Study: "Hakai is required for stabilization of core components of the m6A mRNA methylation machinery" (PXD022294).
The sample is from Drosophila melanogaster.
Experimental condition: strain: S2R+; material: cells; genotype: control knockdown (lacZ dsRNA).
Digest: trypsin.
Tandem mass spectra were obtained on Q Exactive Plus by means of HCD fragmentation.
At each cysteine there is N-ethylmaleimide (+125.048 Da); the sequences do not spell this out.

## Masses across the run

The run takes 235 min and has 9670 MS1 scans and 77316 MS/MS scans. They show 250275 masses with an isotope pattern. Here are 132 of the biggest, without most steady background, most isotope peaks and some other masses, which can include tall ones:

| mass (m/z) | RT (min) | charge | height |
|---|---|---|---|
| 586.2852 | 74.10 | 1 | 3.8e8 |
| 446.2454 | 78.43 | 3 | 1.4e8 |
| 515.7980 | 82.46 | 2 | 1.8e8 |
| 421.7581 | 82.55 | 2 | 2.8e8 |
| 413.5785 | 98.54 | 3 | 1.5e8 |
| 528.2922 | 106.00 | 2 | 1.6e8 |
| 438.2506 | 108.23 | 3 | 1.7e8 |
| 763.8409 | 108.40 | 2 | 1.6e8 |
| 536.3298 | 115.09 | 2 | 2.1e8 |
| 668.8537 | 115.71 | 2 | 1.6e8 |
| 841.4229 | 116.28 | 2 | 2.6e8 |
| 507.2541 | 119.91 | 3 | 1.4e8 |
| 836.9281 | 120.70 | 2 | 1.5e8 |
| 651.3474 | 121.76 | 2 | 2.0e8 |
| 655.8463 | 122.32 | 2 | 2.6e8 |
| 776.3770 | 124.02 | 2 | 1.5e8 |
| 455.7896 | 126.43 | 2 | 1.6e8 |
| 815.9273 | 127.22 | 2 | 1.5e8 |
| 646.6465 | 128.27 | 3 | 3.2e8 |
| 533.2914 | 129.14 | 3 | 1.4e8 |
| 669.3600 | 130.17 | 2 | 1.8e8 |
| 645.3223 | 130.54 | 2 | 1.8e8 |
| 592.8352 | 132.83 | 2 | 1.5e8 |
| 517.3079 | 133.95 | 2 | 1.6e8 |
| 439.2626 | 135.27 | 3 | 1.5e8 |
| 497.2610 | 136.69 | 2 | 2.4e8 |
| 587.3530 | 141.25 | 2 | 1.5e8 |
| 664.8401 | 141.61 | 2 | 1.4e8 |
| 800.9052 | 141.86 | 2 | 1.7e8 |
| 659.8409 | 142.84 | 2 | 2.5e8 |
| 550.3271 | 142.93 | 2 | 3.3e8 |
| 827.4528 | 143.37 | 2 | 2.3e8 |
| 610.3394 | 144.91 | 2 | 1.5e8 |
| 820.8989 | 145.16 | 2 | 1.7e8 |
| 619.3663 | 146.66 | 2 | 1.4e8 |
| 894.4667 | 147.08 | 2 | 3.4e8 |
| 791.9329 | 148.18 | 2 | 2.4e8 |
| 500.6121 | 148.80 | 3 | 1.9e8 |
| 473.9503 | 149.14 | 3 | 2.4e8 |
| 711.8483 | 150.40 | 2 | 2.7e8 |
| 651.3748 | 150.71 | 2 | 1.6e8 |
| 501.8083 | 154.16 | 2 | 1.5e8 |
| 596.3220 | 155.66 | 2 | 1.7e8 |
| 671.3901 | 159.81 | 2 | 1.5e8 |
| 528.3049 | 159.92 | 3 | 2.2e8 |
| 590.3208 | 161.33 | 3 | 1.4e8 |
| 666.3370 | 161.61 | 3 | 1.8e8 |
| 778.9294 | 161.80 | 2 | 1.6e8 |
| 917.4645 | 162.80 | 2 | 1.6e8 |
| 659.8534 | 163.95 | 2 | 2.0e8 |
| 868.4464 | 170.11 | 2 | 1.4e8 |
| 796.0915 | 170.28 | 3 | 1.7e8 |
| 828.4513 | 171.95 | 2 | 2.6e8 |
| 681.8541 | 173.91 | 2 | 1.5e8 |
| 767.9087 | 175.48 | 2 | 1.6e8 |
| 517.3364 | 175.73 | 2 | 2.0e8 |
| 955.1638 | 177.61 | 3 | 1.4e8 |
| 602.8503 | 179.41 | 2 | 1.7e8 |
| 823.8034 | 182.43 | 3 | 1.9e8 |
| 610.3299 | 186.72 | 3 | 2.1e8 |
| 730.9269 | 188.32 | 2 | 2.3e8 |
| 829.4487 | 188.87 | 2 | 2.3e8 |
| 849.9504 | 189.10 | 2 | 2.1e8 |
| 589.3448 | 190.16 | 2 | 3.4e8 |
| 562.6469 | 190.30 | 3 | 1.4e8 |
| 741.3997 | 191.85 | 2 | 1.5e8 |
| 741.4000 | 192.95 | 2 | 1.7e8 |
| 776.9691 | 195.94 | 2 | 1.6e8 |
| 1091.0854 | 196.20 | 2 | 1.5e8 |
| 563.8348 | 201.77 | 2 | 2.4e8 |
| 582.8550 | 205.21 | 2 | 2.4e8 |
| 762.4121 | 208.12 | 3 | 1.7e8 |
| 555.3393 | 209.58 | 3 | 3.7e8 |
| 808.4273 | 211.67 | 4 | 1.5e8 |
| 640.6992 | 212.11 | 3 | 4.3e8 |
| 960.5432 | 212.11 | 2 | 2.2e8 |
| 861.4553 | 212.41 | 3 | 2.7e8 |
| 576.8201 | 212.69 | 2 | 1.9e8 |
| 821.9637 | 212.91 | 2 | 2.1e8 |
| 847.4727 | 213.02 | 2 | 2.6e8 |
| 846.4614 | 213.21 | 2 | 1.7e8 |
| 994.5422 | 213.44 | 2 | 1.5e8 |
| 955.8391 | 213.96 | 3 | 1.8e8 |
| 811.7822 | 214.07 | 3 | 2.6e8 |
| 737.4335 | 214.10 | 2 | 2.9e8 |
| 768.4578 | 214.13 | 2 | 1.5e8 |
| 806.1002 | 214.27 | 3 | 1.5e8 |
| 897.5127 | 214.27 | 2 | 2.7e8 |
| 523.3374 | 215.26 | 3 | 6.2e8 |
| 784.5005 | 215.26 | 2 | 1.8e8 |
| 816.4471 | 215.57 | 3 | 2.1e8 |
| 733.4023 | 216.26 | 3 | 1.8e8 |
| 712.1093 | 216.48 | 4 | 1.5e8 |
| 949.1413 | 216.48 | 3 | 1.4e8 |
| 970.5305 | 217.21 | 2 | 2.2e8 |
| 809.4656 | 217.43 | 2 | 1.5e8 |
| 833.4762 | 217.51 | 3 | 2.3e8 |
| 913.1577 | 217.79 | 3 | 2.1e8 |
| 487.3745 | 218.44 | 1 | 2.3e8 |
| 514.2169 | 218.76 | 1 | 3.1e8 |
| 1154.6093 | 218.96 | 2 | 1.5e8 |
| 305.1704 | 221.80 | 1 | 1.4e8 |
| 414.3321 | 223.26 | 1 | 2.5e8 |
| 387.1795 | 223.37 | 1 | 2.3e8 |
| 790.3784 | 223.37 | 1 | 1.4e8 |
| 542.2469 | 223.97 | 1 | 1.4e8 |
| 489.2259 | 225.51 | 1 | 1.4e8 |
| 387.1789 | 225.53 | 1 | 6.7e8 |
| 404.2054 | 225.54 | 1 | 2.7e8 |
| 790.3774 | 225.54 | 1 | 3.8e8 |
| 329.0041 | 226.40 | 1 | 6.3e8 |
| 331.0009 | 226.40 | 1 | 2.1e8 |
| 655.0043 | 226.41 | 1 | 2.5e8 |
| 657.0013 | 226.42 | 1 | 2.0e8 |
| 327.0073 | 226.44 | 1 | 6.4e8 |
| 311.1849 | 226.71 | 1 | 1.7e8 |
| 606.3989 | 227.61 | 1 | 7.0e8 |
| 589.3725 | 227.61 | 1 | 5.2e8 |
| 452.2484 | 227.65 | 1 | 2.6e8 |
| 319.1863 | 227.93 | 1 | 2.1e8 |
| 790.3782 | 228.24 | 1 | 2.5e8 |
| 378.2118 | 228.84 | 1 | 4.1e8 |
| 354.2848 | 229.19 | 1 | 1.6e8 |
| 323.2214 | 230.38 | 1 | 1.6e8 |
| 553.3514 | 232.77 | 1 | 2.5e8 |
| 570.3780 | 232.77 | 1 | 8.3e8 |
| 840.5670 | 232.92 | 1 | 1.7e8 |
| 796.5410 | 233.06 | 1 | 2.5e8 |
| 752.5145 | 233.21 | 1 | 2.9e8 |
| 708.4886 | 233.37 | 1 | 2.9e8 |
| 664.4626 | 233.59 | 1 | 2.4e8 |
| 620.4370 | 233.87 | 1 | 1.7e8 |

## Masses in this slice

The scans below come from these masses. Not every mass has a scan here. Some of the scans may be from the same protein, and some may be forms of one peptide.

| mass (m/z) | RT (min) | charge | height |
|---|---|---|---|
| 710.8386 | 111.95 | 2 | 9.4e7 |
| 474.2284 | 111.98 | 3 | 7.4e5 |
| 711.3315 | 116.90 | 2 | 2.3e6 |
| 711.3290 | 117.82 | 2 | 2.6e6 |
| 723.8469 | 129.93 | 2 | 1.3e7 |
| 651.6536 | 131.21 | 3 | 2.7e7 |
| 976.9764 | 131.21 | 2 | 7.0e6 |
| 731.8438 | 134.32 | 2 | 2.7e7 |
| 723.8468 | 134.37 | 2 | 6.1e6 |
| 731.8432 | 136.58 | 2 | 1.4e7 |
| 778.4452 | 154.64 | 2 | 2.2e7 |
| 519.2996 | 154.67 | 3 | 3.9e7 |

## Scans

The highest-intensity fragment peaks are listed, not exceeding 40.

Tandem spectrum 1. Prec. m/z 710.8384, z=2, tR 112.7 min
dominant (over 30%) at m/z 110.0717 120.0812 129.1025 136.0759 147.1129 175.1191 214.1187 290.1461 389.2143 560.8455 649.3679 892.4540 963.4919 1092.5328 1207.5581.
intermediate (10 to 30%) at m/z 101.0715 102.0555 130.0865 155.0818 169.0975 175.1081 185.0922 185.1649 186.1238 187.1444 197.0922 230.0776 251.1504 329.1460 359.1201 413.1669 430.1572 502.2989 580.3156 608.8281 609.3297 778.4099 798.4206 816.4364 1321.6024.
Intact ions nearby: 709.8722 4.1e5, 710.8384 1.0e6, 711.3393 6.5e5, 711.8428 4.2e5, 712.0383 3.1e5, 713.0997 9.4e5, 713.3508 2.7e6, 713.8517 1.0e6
Plausible peptides:
1) VNDEANEFLVDR: 0.99
Fragment matches: {"imm(E)": 102.0555, "imm(F)": 120.0812, "y1": 175.1191, "a2": 186.1238, "b2-NH3": 197.0922, "b2": 214.1187, "internal ND": 230.0776, "y2": 290.1461, "b3": 329.1460, "internal NDE": 359.1201, "y3": 389.2143, "internal NDEA": 430.1572, "y4": 502.2989, "y5": 649.3679, "y6": 778.4099, "y7": 892.4540, "y8": 963.4919, "y9": 1092.5328, "y10": 1207.5581, "y11": 1321.6024}

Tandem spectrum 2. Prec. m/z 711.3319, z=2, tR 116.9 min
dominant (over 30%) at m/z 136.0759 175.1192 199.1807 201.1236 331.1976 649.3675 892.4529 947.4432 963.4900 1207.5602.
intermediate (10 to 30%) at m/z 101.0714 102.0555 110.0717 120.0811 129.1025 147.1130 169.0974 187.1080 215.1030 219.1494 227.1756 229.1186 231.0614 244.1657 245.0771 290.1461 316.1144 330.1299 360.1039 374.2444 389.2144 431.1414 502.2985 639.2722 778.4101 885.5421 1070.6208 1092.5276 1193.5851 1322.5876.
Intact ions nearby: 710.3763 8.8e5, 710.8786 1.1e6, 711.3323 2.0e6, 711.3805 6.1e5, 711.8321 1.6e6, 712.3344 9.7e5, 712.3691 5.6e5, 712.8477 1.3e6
Against scan 1, the neutral mass is about 0.99 Da heavier. Recurring here: that scan's y3, y4, y5, y6, y7, y8, y9 and y10. Shifted by that mass: scan 1's b2 to 215.1030, b3 to 330.1299, y11 to 1322.5876.
Plausible peptides:
1) VN[Deamidated]DEANEFLVDR: 0.99
Fragment matches: {"imm(E)": 102.0555, "imm(F)": 120.0811, "y1": 175.1192, "a2": 187.1080, "b2": 215.1030, "internal N[Deamidated]D": 231.0614, "internal DE": 245.0771, "y2": 290.1461, "internal DEA": 316.1144, "b3": 330.1299, "internal N[Deamidated]DE": 360.1039, "y3": 389.2144, "internal N[Deamidated]DEA": 431.1414, "y4": 502.2985, "y5": 649.3675, "y6": 778.4101, "y7": 892.4529, "y8": 963.4900, "y9": 1092.5276, "y10": 1207.5602, "y11": 1322.5876}

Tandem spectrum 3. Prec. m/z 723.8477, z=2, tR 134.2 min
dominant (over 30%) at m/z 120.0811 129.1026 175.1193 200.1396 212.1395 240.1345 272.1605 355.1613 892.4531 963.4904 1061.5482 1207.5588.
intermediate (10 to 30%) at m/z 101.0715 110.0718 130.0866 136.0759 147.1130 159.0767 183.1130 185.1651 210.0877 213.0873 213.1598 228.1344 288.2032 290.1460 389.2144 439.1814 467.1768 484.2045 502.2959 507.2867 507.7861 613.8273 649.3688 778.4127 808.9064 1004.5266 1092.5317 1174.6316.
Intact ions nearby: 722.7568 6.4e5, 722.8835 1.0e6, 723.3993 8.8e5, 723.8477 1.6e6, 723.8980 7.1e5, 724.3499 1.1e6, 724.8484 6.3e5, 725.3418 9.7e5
Against scan 1, the neutral mass is about 26.02 Da heavier. Shared peaks include that scan's y3, y4, y5, y6, y7, y8, y9 and y10. Shifted by that mass: that scan's b2 to 240.1345, b3 to 355.1613.
Plausible peptides:
1) [Delta:H(2)C(2)]-VNDEANEFLVDR: 0.85
Fragment matches: {"imm(F)": 120.0811, "y1": 175.1193, "internal LV-CO": 185.1651, "a2": 212.1395, "internal LV": 213.1598, "b2": 240.1345, "y2": 290.1460, "b3": 355.1613, "y3": 389.2144, "b4-NH3": 467.1768, "b4": 484.2045, "y4": 502.2959, "y5": 649.3688, "y6": 778.4127, "y7": 892.4531, "y8": 963.4904, "y9": 1092.5317, "y10": 1207.5588}

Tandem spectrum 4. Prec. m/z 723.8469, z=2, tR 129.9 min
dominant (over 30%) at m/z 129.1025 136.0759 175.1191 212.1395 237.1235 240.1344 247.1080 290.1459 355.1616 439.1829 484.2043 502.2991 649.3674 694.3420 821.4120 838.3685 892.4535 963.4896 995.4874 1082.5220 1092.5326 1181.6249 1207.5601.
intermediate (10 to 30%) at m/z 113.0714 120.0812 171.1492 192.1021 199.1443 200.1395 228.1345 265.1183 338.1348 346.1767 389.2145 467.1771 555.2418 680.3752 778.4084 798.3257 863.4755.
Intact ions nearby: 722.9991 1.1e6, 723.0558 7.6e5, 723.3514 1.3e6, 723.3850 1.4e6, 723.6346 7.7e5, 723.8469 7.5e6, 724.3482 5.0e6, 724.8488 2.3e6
The same precursor as scan 3, but 4 min earlier. Shared peaks include that scan's y3, y4, y5, y6, y7, y8, y9 and y10.
Plausible peptides:
1) [Delta:H(2)C(2)]-VNDEANEFLVDR: 0.85
Fragment matches: {"imm(F)": 120.0812, "y1": 175.1191, "a2": 212.1395, "b2": 240.1344, "y2": 290.1459, "b3-NH3": 338.1348, "b3": 355.1616, "y3": 389.2145, "b4-NH3": 467.1771, "b4": 484.2043, "y4": 502.2991, "b5": 555.2418, "y5": 649.3674, "y6": 778.4084, "b7": 798.3257, "y7": 892.4535, "y8": 963.4896, "y9": 1092.5326, "y10": 1207.5601}

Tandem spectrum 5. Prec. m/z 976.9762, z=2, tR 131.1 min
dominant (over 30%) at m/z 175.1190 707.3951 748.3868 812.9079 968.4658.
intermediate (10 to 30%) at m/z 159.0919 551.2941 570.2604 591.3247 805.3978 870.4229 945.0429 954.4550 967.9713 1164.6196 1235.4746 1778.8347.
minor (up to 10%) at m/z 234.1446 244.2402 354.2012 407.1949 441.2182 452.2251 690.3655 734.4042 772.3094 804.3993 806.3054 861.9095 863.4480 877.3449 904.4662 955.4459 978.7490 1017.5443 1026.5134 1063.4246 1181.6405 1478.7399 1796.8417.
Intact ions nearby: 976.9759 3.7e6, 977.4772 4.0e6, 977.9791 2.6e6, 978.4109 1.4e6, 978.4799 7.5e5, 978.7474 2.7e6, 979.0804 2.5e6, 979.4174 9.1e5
Plausible peptides:
1) VNDEANEFLVDRVYNR: 0.99
Fragment matches: {"y1": 175.1190, "y3": 452.2251, "y4": 551.2941, "y9 2+": 591.3247, "y5-NH3": 690.3655, "y5": 707.3951, "y12 2+": 748.3868, "b7": 772.3094, "y6-NH3": 805.3978, "y13 2+": 812.9079, "y14-NH3 2+": 861.9095, "y14 2+": 870.4229, "y7-NH3": 904.4662, "precursor-H2O 2+": 967.9713, "precursor-NH3 2+": 968.4658, "y8-NH3": 1017.5443, "y9-NH3": 1164.6196, "y9": 1181.6405, "y12-NH3": 1478.7399, "b15": 1778.8347}

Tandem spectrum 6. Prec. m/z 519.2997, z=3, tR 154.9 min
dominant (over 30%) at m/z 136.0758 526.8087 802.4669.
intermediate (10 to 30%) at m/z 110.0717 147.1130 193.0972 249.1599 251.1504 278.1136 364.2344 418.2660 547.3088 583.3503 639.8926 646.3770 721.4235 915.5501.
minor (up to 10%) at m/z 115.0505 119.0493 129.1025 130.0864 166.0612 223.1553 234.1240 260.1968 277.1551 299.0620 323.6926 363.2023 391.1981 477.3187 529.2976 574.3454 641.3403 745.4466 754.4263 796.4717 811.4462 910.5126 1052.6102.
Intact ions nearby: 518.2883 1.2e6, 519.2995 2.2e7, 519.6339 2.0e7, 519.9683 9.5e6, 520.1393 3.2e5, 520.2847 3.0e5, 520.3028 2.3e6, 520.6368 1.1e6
Plausible peptides:
1) GGYILHIGVVEGTLK: 0.99
Fragment matches: {"imm(H)": 110.0717, "b2": 115.0505, "y1-H2O": 129.1025, "y1-NH3": 130.0864, "imm(Y)": 136.0758, "y1": 147.1130, "internal LH-CO": 223.1553, "internal YI-CO": 249.1599, "internal LH": 251.1504, "y2": 260.1968, "internal YI": 277.1551, "b3": 278.1136, "y6 2+": 323.6926, "a4": 363.2023, "internal ILH": 364.2344, "b4": 391.1981, "y4": 418.2660, "internal ILHI": 477.3187, "y10 2+": 526.8087, "y5-H2O": 529.2976, "y5": 547.3088, "y11-H2O 2+": 574.3454, "y11 2+": 583.3503, "y12 2+": 639.8926, "b6": 641.3403, "y6": 646.3770, "y13 2+": 721.4235, "y7": 745.4466, "b7": 754.4263, "y8": 802.4669, "b8": 811.4462, "b9": 910.5126, "y9": 915.5501, "y10": 1052.6102}

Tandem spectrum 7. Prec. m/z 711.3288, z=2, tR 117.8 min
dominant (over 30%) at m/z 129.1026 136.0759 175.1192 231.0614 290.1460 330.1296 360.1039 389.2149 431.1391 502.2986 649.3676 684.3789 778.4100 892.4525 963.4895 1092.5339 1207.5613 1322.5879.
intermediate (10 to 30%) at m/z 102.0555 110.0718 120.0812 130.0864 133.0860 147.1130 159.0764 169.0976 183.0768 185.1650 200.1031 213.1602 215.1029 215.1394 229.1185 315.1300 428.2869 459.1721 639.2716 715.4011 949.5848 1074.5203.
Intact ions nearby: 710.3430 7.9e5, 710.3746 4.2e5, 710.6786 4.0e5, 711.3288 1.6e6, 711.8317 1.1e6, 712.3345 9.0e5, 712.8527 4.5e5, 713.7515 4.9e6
The same precursor as scan 2. Shared peaks include that scan's y4, y5, y6, y7, y8, y9, y10 and y11.
Plausible peptides:
1) VN[Deamidated]DEANEFLVDR: 0.99
Fragment matches: {"imm(E)": 102.0555, "imm(F)": 120.0812, "y1": 175.1192, "internal LV-CO": 185.1650, "internal LV": 213.1602, "b2": 215.1029, "internal N[Deamidated]D": 231.0614, "y2": 290.1460, "internal EAN": 315.1300, "b3": 330.1296, "internal N[Deamidated]DE": 360.1039, "y3": 389.2149, "internal N[Deamidated]DEA": 431.1391, "b4": 459.1721, "y4": 502.2986, "y5": 649.3676, "y6": 778.4100, "y7": 892.4525, "y8": 963.4895, "y9-H2O": 1074.5203, "y9": 1092.5339, "y10": 1207.5613, "y11": 1322.5879}

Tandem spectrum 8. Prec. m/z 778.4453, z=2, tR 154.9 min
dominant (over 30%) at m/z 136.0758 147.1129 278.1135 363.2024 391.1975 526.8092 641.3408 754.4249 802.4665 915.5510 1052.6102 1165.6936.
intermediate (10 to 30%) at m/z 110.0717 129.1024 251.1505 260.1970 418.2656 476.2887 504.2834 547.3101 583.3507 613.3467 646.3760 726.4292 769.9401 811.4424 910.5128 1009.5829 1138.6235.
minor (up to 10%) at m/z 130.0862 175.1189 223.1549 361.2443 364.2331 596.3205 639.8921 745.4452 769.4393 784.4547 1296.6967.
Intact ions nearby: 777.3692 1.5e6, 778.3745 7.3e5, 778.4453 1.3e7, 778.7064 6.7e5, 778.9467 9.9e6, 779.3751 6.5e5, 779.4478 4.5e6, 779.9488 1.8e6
The same neutral mass as scan 6, in a different charge state and at about the same time. Recurring here: that scan's y6, y7, y8, y9, y10, y10 2+, y11 2+ and y12 2+.
Plausible peptides:
1) GGYILHIGVVEGTLK: 0.99
Fragment matches: {"imm(H)": 110.0717, "y1-H2O": 129.1024, "y1-NH3": 130.0862, "imm(Y)": 136.0758, "y1": 147.1129, "internal LH-CO": 223.1549, "internal LH": 251.1505, "y2": 260.1970, "b3": 278.1135, "y3": 361.2443, "a4": 363.2024, "internal ILH": 364.2331, "b4": 391.1975, "y4": 418.2656, "a5": 476.2887, "b5": 504.2834, "y10 2+": 526.8092, "y5": 547.3101, "y11 2+": 583.3507, "a6": 613.3467, "y12 2+": 639.8921, "b6": 641.3408, "y6": 646.3760, "a7": 726.4292, "y7": 745.4452, "b7": 754.4249, "precursor-H2O 2+": 769.4393, "precursor-NH3 2+": 769.9401, "y8-H2O": 784.4547, "y8": 802.4665, "b8": 811.4424, "b9": 910.5128, "y9": 915.5510, "b10": 1009.5829, "y10": 1052.6102, "b11": 1138.6235, "y11": 1165.6936, "b13": 1296.6967}

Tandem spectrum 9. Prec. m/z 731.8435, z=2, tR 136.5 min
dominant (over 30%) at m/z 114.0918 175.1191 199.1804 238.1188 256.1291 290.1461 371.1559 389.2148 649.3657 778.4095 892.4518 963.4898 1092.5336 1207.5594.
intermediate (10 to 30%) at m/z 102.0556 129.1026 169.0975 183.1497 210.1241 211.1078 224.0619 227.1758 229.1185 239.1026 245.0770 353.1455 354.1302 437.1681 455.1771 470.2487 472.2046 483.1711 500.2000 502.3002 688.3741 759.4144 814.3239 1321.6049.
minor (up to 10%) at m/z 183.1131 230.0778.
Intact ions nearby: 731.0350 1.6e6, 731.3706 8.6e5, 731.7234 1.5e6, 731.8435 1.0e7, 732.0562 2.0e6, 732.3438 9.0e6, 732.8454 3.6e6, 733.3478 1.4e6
Compared with scan 1, the neutral mass is about 42.01 Da heavier. The peaks in common include scan 1's y4, y5, y6, y7, y8, y9, y10 and y11. Shifted by that mass: scan 1's b2 to 256.1291, b3 to 371.1559.
Plausible peptides:
1) [Acetyl]-VNDEANEFLVDR: 0.60
Fragment matches: {"imm(E)": 102.0556, "a1": 114.0918, "y1": 175.1191, "internal ND": 230.0778, "b2-H2O": 238.1188, "b2-NH3": 239.1026, "internal DE": 245.0770, "b2": 256.1291, "y2": 290.1461, "b3-H2O": 353.1455, "b3-NH3": 354.1302, "b3": 371.1559, "y3": 389.2148, "a4": 472.2046, "b4-NH3": 483.1711, "b4": 500.2000, "y4": 502.3002, "y5": 649.3657, "y6": 778.4095, "b7": 814.3239, "y7": 892.4518, "y8": 963.4898, "y9": 1092.5336, "y10": 1207.5594, "y11": 1321.6049}

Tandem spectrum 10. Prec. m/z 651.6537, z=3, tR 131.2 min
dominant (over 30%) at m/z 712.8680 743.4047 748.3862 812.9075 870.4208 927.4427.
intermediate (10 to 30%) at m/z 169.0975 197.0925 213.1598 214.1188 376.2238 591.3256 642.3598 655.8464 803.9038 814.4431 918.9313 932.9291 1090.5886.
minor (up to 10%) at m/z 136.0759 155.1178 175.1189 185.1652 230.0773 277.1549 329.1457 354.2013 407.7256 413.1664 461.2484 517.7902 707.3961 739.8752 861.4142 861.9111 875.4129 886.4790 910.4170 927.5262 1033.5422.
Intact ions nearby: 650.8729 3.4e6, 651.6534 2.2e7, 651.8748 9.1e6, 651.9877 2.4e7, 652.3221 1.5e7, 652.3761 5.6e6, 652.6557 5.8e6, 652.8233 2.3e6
The same neutral mass as scan 5, at another charge and at about the same time. The peaks in common include scan 5's y1, y5, y9 2+, y12 2+, y13 2+ and y14 2+.
Plausible peptides:
1) VNDEANEFLVDRVYNR: 0.99
Fragment matches: {"imm(Y)": 136.0759, "y1": 175.1189, "b2-NH3": 197.0925, "b2": 214.1188, "internal ND": 230.0773, "b3": 329.1457, "y5 2+": 354.2013, "y7 2+": 461.2484, "y8 2+": 517.7902, "y9 2+": 591.3256, "y10 2+": 655.8464, "y5": 707.3961, "y11 2+": 712.8680, "y12-NH3 2+": 739.8752, "y12 2+": 748.3862, "y13-H2O 2+": 803.9038, "y13 2+": 812.9075, "y14-H2O 2+": 861.4142, "y14-NH3 2+": 861.9111, "y14 2+": 870.4208, "y15-NH3 2+": 918.9313, "y15 2+": 927.4427}
Likely also present: VLYIAPITQER/2 at m/z 651.87, with b2 213.1598, b3 376.2238, y6 743.4047, y7 814.4431, y8 927.5262, y9 1090.5886

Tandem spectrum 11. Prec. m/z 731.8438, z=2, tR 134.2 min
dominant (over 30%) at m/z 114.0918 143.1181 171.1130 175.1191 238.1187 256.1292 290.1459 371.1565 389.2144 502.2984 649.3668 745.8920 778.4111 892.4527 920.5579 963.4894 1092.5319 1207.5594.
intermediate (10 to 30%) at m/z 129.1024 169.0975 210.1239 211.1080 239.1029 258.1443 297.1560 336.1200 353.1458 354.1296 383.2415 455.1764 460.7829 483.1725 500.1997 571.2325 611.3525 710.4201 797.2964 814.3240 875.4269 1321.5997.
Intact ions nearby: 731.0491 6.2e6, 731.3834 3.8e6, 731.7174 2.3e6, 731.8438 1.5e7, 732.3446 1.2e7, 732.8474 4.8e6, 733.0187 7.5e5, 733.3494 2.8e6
Compared with scan 1, the neutral mass is about 42.01 Da heavier. Recurring here: scan 1's y4, y5, y6, y7, y8, y9, y10 and y11. Moved by the same mass: that scan's b2 to 256.1292, b3 to 371.1565.
Plausible peptides:
1) [Acetyl]-VNDEANEFLVDR: 0.55
Fragment matches: {"a1": 114.0918, "y1": 175.1191, "b2-H2O": 238.1187, "b2-NH3": 239.1029, "b2": 256.1292, "y2": 290.1459, "b3-H2O": 353.1458, "b3-NH3": 354.1296, "b3": 371.1565, "y3": 389.2144, "b4-NH3": 483.1725, "b4": 500.1997, "y4": 502.2984, "b5": 571.2325, "y5": 649.3668, "y6": 778.4111, "b7-NH3": 797.2964, "b7": 814.3240, "y7-NH3": 875.4269, "y7": 892.4527, "y8": 963.4894, "y9": 1092.5319, "y10": 1207.5594, "y11": 1321.5997}

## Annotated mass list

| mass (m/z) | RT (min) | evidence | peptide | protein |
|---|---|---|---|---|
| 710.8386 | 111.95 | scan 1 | VNDEANEFLVDR | AlaRS |
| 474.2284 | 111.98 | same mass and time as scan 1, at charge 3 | VNDEANEFLVDR | AlaRS |
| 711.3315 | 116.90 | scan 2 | VN[Deamidated]DEANEFLVDR | AlaRS |
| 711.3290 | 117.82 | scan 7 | VN[Deamidated]DEANEFLVDR | AlaRS |
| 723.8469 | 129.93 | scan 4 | [Delta:H(2)C(2)]-VNDEANEFLVDR | AlaRS |
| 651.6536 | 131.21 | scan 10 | VNDEANEFLVDRVYNR | AlaRS |
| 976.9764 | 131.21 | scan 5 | VNDEANEFLVDRVYNR | AlaRS |
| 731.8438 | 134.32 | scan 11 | [Acetyl]-VNDEANEFLVDR (uncertain) | AlaRS, if the peptide is right |
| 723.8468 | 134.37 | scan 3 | [Delta:H(2)C(2)]-VNDEANEFLVDR | AlaRS |
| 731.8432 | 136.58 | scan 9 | [Acetyl]-VNDEANEFLVDR (uncertain) | AlaRS, if the peptide is right |
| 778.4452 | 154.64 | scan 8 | GGYILHIGVVEGTLK | AlaRS |
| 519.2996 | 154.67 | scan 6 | GGYILHIGVVEGTLK | AlaRS |

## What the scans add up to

- Scans 1, 2, 3, 4, 5, 6, 7, 8 and 10: 3 peptides of Alanine--tRNA ligase, cytoplasmic (AlaRS, Q9VLM8). These scans cover residues 553-583 of its 966 residues. Scans 9 and 11 may belong here too.